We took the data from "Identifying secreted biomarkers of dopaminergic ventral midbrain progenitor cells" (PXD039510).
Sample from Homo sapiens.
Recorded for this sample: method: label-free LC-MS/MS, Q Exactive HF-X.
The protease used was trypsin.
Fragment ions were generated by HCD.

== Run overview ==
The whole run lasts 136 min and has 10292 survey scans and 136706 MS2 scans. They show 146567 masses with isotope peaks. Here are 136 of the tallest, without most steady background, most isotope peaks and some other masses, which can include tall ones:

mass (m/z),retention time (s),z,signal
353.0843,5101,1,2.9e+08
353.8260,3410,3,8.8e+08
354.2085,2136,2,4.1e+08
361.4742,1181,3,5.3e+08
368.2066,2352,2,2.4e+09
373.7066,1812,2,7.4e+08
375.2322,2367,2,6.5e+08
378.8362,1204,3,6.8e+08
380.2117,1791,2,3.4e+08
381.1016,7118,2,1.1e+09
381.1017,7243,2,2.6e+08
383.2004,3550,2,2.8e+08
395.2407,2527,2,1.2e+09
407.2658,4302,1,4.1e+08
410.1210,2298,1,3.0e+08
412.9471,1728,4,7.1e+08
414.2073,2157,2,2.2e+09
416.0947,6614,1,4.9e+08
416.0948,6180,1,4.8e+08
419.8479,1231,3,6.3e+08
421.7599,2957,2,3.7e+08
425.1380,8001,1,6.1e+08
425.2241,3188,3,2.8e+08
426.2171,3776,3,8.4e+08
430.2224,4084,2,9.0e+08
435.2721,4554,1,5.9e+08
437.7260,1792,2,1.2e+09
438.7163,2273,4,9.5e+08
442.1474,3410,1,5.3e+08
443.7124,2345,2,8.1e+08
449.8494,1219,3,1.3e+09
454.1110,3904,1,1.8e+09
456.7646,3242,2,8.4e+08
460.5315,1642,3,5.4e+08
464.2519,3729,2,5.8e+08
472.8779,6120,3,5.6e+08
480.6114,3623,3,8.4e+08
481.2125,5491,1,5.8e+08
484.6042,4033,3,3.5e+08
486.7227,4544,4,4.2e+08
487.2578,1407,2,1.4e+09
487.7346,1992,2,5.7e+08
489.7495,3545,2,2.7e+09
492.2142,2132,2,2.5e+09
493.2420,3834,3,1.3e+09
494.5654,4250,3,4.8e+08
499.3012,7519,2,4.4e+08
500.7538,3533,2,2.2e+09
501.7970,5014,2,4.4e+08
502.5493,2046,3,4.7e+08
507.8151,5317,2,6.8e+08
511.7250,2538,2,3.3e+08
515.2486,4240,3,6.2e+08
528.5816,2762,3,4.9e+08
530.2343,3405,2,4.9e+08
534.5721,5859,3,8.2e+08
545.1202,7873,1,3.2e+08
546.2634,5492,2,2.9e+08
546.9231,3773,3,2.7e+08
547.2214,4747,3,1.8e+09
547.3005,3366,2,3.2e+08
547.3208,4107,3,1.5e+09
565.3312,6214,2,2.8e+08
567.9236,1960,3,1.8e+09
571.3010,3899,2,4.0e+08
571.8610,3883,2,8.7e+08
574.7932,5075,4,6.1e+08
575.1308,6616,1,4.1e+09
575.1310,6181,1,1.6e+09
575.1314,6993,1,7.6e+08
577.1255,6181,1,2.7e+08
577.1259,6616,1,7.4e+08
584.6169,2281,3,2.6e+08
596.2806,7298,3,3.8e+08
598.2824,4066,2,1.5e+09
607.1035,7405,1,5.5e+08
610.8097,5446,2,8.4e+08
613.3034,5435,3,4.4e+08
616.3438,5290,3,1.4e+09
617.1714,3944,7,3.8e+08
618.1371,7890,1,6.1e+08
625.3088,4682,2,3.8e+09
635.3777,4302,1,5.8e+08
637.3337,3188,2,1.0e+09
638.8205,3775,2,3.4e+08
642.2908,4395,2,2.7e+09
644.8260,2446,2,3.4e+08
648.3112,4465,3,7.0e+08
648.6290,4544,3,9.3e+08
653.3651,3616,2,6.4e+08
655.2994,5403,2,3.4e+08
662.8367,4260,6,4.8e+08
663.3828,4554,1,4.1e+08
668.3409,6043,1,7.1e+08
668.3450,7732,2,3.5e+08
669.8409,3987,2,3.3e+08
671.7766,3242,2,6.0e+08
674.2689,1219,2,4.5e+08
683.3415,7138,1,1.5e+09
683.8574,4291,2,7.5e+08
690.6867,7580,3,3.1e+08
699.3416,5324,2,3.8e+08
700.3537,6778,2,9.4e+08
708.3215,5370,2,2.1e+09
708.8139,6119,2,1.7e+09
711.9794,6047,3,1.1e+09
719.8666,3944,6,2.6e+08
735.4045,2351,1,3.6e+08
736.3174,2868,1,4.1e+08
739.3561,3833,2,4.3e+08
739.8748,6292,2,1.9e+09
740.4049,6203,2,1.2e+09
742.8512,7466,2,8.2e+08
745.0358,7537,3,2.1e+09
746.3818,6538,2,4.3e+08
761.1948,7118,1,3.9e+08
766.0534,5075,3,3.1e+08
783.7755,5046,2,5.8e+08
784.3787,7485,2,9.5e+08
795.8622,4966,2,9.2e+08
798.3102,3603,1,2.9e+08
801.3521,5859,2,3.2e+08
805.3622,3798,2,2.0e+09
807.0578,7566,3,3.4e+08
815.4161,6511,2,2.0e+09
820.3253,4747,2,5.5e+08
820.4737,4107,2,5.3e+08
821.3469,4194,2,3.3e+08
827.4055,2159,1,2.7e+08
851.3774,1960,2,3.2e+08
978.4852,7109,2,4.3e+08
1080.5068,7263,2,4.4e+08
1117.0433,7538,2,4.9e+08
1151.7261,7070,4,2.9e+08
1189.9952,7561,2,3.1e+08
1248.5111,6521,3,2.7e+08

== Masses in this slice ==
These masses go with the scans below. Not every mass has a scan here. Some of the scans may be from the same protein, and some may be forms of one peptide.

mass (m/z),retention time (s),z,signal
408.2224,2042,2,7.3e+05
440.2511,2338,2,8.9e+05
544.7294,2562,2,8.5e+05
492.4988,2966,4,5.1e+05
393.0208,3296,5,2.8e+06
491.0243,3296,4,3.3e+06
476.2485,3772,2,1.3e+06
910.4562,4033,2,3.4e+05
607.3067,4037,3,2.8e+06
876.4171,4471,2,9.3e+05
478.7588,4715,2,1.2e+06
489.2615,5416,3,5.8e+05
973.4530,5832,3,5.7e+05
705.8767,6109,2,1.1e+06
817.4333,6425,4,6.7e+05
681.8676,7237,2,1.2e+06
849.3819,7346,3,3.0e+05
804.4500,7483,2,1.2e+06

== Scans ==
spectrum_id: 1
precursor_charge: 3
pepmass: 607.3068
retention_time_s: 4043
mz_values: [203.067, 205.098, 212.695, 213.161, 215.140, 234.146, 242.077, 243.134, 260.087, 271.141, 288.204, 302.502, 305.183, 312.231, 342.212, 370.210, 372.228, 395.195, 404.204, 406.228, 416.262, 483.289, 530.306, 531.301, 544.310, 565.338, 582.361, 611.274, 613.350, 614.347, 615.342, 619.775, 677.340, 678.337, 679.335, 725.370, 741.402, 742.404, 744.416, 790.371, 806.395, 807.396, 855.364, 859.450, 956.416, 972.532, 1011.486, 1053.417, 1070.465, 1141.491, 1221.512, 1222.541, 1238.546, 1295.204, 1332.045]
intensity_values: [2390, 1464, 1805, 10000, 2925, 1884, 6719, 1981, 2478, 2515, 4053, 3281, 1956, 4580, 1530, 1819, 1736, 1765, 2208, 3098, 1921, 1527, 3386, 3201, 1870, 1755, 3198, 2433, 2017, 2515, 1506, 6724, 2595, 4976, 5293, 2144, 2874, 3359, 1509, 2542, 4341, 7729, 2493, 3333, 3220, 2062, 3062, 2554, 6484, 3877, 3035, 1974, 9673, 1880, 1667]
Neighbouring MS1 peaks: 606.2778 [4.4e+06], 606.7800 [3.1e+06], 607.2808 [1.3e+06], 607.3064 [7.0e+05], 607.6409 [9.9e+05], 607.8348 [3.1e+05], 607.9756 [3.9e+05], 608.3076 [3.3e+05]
Annotation: 234.146 = y2, 305.183 = y3, 406.228 = y4, 855.364 = y7, 956.416 = y8, 1070.465 = y9, 1141.491 = y10, 1238.546 = y11, 619.775 = y11 2+, 213.161 = b2, 312.231 = b3, 582.361 = b6, 1053.417 = y9-NH3, 1221.512 = y11-NH3, 611.274 = y11-NH3 2+, 565.338 = b6-NH3, 271.141 = internal VGN, 370.210 = internal VVGN
Candidate: VIVVGNPANTNC[Cysteinyl]LTASK
Estimated confidence: high
Source protein: Malate dehydrogenase, cytoplasmic (MDH1, P40925)

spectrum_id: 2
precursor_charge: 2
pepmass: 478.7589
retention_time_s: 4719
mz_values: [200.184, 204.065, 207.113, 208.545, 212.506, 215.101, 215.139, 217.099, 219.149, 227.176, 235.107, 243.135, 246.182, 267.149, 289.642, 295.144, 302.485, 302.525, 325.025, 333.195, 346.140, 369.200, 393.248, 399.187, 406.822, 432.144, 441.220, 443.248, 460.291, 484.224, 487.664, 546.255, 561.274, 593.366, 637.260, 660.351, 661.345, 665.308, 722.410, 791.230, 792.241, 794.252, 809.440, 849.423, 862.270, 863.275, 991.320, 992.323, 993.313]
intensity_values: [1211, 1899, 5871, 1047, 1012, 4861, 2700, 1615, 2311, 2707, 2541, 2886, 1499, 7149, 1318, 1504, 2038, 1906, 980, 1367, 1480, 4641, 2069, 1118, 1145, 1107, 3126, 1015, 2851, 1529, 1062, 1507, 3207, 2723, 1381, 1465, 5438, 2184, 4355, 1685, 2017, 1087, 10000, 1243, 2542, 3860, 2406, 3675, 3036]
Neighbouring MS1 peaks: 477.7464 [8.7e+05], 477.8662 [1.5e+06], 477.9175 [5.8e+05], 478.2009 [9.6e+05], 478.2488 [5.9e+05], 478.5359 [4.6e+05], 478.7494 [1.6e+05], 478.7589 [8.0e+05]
Annotation: 246.182 = y2, 393.248 = y3, 593.366 = y5, 722.410 = y6, 809.440 = y7, 235.107 = b2, 217.099 = b2-H2O, 346.140 = b3-H2O, 546.255 = b5-H2O, 207.113 = a2
Candidate: FSELSFVK
Estimated confidence: very high
Source protein: Protogenin (PRTG, Q2VWP7)

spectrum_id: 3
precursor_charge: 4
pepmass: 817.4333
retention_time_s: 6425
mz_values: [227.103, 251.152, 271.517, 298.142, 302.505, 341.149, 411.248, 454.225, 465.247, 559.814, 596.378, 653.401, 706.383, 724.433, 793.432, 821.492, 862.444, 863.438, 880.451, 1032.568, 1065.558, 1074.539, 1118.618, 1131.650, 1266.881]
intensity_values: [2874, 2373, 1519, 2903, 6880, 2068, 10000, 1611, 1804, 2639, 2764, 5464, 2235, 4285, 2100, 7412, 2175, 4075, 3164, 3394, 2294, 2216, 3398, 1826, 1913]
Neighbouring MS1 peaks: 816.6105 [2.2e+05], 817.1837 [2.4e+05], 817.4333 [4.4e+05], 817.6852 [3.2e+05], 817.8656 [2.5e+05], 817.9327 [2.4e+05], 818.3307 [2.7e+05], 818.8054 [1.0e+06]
Annotation: 596.378 = y6, 653.401 = y7, 724.433 = y8, 821.492 = y9, 411.248 = y9 2+, 1118.618 = y12, 559.814 = y12 2+, 251.152 = b2, 465.247 = b4, 706.383 = b6, 793.432 = b7, 880.451 = b8, 862.444 = b8-H2O, 863.438 = b8-NH3, 227.103 = internal PE, 298.142 = internal PEA
Candidate: LHVDQLSSPWSPVVYHSTLPEAPAGPPVGVK with an M+2 precursor
Estimated confidence: high
Source protein: Protogenin (PRTG, Q2VWP7)

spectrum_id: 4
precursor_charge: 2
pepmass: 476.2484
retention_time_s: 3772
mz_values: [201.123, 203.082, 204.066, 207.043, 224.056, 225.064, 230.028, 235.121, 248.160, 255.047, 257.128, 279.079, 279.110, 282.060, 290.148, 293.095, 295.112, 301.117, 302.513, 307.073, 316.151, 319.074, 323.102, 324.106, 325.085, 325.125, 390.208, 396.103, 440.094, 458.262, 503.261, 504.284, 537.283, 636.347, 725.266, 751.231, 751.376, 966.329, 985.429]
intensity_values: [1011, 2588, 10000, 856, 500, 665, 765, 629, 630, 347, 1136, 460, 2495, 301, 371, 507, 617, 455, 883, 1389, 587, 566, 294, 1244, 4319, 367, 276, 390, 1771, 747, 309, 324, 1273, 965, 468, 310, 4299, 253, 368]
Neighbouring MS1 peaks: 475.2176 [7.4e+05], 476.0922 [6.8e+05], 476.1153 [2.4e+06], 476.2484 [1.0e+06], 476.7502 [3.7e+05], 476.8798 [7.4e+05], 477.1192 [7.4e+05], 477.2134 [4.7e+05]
Annotation: 390.208 = y3, 537.283 = y4, 636.347 = y5, 751.376 = y6, 201.123 = b2, 316.151 = b3
Candidate: SIDVFNTR
Estimated confidence: very high
Source protein: Protogenin (PRTG, Q2VWP7)

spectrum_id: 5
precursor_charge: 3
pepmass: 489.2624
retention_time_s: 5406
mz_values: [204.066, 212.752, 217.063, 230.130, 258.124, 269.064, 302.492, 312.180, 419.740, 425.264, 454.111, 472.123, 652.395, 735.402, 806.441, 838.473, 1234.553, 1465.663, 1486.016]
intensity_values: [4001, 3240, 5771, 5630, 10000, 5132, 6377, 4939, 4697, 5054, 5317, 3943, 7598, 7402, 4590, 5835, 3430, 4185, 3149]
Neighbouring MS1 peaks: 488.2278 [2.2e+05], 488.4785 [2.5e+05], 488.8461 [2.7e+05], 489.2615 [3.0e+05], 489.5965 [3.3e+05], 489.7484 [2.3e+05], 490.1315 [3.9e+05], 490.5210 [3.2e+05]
Annotation: 312.180 = y2, 425.264 = y3, 652.395 = y5, 838.473 = y6, 419.740 = y6 2+, 258.124 = b2, 230.130 = a2
Candidate: AWIAGEWQVLHR
Estimated confidence: high
Source protein: Protogenin (PRTG, Q2VWP7)

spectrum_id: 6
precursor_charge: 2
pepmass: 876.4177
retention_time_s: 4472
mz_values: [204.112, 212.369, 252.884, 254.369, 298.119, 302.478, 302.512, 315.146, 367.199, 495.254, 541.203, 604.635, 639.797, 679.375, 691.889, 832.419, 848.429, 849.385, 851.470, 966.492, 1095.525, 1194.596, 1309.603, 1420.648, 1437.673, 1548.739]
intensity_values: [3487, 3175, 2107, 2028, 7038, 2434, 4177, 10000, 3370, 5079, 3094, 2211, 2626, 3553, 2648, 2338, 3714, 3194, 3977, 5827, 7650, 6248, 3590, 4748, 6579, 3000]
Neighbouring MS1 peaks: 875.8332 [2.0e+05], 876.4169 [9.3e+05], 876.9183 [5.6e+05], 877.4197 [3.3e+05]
Annotation: 367.199 = y3, 495.254 = y4, 679.375 = y6, 851.470 = y8, 966.492 = y9, 1095.525 = y10, 1194.596 = y11, 1309.603 = y12, 1437.673 = y13, 315.146 = b2, 1420.648 = y13-NH3, 1548.739 = y14-NH3, 298.119 = b2-NH3, 541.203 = b4-NH3
Candidate: WQQDVEDTAAIQGYK
Estimated confidence: very high
Source protein: Protogenin (PRTG, Q2VWP7)

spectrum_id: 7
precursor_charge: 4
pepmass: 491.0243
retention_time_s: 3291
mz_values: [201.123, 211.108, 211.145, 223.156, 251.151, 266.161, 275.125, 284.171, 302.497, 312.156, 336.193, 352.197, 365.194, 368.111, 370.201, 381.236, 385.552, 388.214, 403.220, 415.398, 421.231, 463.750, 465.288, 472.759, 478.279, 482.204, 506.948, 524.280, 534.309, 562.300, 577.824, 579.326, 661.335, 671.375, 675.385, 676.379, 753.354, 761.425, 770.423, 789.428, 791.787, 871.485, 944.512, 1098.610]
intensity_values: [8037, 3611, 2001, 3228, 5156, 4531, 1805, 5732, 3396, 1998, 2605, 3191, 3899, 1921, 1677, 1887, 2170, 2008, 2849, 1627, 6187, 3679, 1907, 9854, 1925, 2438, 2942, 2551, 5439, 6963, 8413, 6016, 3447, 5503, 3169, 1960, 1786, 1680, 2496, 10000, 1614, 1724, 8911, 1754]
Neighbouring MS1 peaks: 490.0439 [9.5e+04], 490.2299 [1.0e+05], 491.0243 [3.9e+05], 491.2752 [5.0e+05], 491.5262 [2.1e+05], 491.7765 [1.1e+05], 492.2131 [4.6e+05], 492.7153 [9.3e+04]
Annotation: 284.171 = y2, 421.231 = y3, 534.309 = y4, 671.375 = y5, 336.193 = y5 2+, 944.512 = y8, 472.759 = y8 2+, 577.824 = y10 2+, 385.552 = y10 3+, 506.948 = y13 3+, 266.161 = y2-H2O, 403.220 = y3-H2O, 463.750 = y8-H2O 2+, 211.108 = b2-H2O, 312.156 = b3-H2O, 562.300 = b5-H2O, 675.385 = b6-H2O, 789.428 = b7-H2O, 201.123 = a2, 211.145 = internal PI, 223.156 = internal LH-CO, 251.151 = internal LH, 275.125 = internal HH, 352.197 = internal TLH, 365.194 = internal HLN, 478.279 = internal LHLN
Candidate: EVTLHLNPISSVHIHHK
Estimated confidence: high
Source protein: Transforming growth factor beta receptor type 3 (TGFBR3, Q03167)

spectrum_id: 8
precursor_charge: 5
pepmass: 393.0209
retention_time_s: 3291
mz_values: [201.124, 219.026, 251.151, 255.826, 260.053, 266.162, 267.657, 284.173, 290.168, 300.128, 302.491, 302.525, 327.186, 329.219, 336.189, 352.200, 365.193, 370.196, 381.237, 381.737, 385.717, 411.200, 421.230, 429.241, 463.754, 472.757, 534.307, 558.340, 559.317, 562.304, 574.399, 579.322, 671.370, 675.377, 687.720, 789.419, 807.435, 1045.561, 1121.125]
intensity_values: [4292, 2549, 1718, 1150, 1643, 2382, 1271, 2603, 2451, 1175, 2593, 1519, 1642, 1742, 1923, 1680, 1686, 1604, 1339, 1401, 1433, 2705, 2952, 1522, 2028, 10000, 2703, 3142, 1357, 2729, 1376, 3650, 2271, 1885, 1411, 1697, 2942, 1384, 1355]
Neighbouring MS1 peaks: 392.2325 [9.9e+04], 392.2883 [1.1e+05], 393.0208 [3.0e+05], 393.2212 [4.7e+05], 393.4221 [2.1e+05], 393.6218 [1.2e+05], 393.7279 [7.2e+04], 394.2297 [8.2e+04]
Same neutral mass as scan 7, at another charge and at about the same time. Recurring here: scan 7's y2, y3, y4, y5, y5 2+ and y8 2+.
Annotation: 284.173 = y2, 421.230 = y3, 534.307 = y4, 267.657 = y4 2+, 671.370 = y5, 336.189 = y5 2+, 385.717 = y6 2+, 429.241 = y7 2+, 472.757 = y8 2+, 327.186 = y14 5+, 807.435 = b7, 266.162 = y2-H2O, 463.754 = y8-H2O 2+, 562.304 = b5-H2O, 675.377 = b6-H2O, 789.419 = b7-H2O, 201.124 = a2, 251.151 = internal LH, 352.200 = internal TLH, 365.193 = internal HLN, 411.200 = internal SSVH
Candidate: EVTLHLNPISSVHIHHK
Estimated confidence: very high
Source protein: Transforming growth factor beta receptor type 3 (TGFBR3, Q03167)

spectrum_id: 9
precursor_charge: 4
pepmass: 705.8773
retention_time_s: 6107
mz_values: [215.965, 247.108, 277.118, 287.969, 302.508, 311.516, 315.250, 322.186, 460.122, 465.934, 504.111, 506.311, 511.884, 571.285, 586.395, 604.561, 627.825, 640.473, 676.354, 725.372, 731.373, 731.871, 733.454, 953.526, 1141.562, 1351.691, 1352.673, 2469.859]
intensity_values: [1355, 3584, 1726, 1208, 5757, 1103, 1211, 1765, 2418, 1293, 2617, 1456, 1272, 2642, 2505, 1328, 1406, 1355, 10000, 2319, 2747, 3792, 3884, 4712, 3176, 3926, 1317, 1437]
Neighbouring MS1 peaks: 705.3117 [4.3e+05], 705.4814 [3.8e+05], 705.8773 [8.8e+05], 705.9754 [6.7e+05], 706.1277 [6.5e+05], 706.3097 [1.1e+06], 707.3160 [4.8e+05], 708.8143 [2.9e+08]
Annotation: 725.372 = y7, 1141.562 = y11, 571.285 = y11 2+, 627.825 = y12 2+, 1351.691 = y13, 676.354 = y13 2+, 322.186 = b3, 506.311 = b5, 731.373 = y14-H2O 2+, 731.871 = y14-NH3 2+, 277.118 = internal FE
Candidate: AHLALSTISAFEVQPISTEVHEGGVAR with an M+1 precursor
Estimated confidence: low
Source protein: Protogenin (PRTG, Q2VWP7), if the peptide is right

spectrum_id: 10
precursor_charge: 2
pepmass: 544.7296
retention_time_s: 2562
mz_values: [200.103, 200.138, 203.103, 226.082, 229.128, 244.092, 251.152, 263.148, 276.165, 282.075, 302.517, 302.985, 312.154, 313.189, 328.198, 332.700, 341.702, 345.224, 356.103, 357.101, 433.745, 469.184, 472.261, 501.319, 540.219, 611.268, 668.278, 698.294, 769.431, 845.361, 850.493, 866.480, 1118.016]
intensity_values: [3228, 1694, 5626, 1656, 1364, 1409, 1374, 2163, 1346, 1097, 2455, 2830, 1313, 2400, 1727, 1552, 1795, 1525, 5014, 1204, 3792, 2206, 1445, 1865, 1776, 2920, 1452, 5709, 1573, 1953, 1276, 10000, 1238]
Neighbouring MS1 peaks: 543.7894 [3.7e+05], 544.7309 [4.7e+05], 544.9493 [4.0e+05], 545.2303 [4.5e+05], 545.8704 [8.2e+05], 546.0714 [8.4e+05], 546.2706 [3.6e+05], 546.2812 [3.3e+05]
Annotation: 276.165 = y2, 611.268 = y4, 698.294 = y5, 845.361 = y6, 244.092 = b2, 226.082 = b2-H2O
Candidate: ENFSC[Cysteinyl]LTR
Estimated confidence: high
Source protein: Malate dehydrogenase, cytoplasmic (MDH1, P40925)

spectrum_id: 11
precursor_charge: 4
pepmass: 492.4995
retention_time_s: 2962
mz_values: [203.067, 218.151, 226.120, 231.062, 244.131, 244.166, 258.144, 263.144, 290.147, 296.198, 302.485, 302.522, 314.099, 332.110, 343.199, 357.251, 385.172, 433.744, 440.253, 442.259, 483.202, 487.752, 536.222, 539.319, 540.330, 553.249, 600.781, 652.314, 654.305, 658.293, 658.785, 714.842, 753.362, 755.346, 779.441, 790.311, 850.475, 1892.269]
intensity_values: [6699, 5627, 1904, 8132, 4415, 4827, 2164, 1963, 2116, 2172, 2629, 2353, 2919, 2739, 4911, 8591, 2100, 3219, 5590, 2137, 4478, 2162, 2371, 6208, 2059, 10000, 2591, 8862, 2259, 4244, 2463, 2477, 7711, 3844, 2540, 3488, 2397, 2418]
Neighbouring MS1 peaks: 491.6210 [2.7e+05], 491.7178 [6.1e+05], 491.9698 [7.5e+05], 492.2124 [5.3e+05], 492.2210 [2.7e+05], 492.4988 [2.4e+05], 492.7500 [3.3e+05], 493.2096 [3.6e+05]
Annotation: 357.251 = y3, 779.441 = y7, 850.475 = y8, 600.781 = y10 2+, 658.293 = y11 2+, 714.842 = y12 2+, 244.131 = b2, 440.253 = b4, 539.319 = b5, 226.120 = b2-H2O, 654.305 = b11-H2O 2+, 296.198 = internal PVV
Candidate: KDPVVLDC[Cysteinyl]QAHGEVPIK
Estimated confidence: high
Source protein: Protogenin (PRTG, Q2VWP7)

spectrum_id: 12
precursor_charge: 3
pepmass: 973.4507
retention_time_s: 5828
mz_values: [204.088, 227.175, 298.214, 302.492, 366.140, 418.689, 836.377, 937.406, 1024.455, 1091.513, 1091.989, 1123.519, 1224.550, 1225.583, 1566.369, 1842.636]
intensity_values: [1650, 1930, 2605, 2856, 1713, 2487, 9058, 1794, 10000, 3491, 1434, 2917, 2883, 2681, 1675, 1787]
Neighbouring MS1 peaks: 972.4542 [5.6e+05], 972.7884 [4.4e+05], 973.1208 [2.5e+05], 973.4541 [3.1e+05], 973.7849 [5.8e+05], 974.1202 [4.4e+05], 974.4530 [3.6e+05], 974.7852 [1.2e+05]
Annotation: 836.377 = y7, 418.689 = y7 2+, 937.406 = y8, 1024.455 = y9, 1123.519 = y10, 1224.550 = y11, 227.175 = b2, 298.214 = b3
Candidate: LLAYNNIDDGYQADQTVSTPGC[Cysteinyl]VSVR
Estimated confidence: very low
Source protein: Protogenin (PRTG, Q2VWP7), if the peptide is right

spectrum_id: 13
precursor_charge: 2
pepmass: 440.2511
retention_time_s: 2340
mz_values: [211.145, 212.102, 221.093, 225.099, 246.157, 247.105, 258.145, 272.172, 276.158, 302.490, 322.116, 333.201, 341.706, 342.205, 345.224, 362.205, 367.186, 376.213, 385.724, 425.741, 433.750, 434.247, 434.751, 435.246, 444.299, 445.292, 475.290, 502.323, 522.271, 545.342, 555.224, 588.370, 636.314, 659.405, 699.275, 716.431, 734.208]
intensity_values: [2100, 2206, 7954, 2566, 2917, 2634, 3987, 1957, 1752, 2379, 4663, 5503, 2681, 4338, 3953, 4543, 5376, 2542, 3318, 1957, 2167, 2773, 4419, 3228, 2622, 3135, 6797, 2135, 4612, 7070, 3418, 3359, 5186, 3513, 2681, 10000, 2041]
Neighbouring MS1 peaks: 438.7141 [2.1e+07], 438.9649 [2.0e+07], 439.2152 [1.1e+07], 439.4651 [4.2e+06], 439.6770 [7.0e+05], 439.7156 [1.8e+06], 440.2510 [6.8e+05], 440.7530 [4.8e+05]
Annotation: 362.205 = y3, 475.290 = y4, 588.370 = y5, 659.405 = y6, 716.431 = y7, 221.093 = b2, 258.145 = y2-NH3
Candidate: YGAILSQK
Estimated confidence: very high
Source protein: Protogenin (PRTG, Q2VWP7)

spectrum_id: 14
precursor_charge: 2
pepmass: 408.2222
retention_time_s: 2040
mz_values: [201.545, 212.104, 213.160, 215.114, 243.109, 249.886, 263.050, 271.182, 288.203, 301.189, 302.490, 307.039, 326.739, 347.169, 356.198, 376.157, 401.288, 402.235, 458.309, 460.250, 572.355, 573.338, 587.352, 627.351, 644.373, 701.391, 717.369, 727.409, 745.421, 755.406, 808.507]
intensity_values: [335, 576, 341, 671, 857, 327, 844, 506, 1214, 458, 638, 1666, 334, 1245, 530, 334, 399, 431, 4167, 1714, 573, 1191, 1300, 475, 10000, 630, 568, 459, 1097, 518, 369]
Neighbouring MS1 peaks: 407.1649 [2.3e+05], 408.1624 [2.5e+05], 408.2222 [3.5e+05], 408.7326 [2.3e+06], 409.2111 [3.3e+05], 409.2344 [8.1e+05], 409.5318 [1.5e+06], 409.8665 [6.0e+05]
Annotation: 347.169 = y3, 460.250 = y4, 573.338 = y5, 644.373 = y6, 701.391 = y7, 243.109 = b4, 356.198 = b5, 627.351 = y6-NH3, 215.114 = a4
Candidate: GGGALLGDR
Estimated confidence: very high
Source protein: Complement C1r subcomponent (C1R, P00736) (or a close relative)

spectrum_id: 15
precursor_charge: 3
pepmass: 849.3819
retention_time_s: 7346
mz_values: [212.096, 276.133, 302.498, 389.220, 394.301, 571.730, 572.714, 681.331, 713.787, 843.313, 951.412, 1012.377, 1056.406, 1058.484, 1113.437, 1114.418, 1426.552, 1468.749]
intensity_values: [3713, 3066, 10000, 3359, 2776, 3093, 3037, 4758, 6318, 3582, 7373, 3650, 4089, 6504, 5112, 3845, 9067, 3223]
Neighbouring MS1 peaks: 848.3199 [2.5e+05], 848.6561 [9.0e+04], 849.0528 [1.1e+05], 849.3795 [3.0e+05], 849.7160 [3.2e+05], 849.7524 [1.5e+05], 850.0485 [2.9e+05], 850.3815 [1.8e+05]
Annotation: 1056.406 = y7, 1113.437 = y8, 1426.552 = y11, 713.787 = y11 2+
Candidate: LVFQQFDLEPSEGC[Cysteinyl]FYDYVK
Estimated confidence: very low
Source protein: Complement C1r subcomponent (C1R, P00736), if the peptide is right

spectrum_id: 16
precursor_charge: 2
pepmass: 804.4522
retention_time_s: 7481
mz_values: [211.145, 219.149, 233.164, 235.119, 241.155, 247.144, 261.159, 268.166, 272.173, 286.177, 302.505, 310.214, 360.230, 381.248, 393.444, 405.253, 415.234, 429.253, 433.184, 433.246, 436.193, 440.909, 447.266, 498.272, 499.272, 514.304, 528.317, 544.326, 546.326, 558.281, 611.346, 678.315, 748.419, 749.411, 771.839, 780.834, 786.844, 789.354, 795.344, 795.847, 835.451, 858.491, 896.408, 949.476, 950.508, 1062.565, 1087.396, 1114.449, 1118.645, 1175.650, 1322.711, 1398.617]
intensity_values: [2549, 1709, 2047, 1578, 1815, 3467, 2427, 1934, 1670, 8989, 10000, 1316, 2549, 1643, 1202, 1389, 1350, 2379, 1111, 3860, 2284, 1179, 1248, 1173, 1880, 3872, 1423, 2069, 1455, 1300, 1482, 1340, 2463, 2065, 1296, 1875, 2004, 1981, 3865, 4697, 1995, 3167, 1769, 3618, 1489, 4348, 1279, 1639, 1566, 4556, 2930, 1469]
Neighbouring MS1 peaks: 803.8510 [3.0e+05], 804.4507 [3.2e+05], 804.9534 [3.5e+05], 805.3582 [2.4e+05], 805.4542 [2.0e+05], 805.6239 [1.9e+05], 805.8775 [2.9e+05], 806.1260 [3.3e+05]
Annotation: 514.304 = y4, 748.419 = y6, 835.451 = y7, 949.476 = y8, 1062.565 = y9, 1175.650 = y10, 1322.711 = y11, 286.177 = b3, 433.246 = b4, 546.326 = b5, 268.166 = b3-H2O, 415.234 = b4-H2O, 528.317 = b5-H2O, 310.214 = internal PLV, 360.230 = internal VFL, 436.193 = internal NSPH, 544.326 = internal PHPLV
Candidate: SVVFLLNSPHPLVW
Estimated confidence: very high
Source protein: Transforming growth factor beta receptor type 3 (TGFBR3, Q03167)

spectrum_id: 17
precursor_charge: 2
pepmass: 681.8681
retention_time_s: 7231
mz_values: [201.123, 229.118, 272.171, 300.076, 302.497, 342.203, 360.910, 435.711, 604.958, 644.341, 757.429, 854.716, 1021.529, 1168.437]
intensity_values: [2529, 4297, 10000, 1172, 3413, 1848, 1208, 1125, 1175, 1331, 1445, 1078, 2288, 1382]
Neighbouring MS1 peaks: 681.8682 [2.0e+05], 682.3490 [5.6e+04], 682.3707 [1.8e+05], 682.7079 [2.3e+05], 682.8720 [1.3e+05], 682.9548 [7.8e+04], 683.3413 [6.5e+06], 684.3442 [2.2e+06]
Annotation: 272.171 = y2, 644.341 = y6, 757.429 = y7, 1021.529 = y9, 229.118 = b2, 342.203 = b3, 201.123 = a2
Candidate: DLLYTLSGLDPR
Estimated confidence: high
Source protein: Protogenin (PRTG, Q2VWP7)

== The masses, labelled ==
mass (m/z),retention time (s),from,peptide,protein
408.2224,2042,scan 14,GGGALLGDR,C1R (or a close relative)
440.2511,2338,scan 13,YGAILSQK,PRTG
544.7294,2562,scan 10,ENFSC[Cysteinyl]LTR,MDH1
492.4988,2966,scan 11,KDPVVLDC[Cysteinyl]QAHGEVPIK,PRTG
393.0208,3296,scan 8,EVTLHLNPISSVHIHHK,TGFBR3
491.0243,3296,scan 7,EVTLHLNPISSVHIHHK,TGFBR3
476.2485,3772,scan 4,SIDVFNTR,PRTG
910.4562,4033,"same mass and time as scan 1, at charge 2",VIVVGNPANTNC[Cysteinyl]LTASK,MDH1
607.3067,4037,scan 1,VIVVGNPANTNC[Cysteinyl]LTASK,MDH1
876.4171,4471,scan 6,WQQDVEDTAAIQGYK,PRTG
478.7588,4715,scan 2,FSELSFVK,PRTG
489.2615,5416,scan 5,AWIAGEWQVLHR,PRTG
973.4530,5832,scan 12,LLAYNNIDDGYQADQTVSTPGC[Cysteinyl]VSVR (only a guess),"PRTG, if the peptide is right"
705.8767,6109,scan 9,AHLALSTISAFEVQPISTEVHEGGVAR with an M+1 precursor (uncertain),"PRTG, if the peptide is right"
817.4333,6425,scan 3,LHVDQLSSPWSPVVYHSTLPEAPAGPPVGVK with an M+2 precursor,PRTG
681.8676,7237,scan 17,DLLYTLSGLDPR,PRTG
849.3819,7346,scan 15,LVFQQFDLEPSEGC[Cysteinyl]FYDYVK (only a guess),"C1R, if the peptide is right"
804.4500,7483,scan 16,SVVFLLNSPHPLVW,TGFBR3

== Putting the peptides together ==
- Scans 1 and 10: 2 peptides of Malate dehydrogenase, cytoplasmic (MDH1, P40925). These scans cover residues 126-142 and 150-157 of its 334 residues.
- Scans 2, 3, 4, 5, 6, 11, 13 and 17: 8 peptides of Protogenin (PRTG, Q2VWP7). These scans cover residues 36-43, 53-69, 119-126, 275-282, 638-652, 672-683, 797-827 and 862-873 of its 1150 residues. Scans 9 and 12 may belong here too.
- Scans 7, 8 and 16: 2 peptides of Transforming growth factor beta receptor type 3 (TGFBR3, Q03167). These scans cover residues 82-112 of its 851 residues.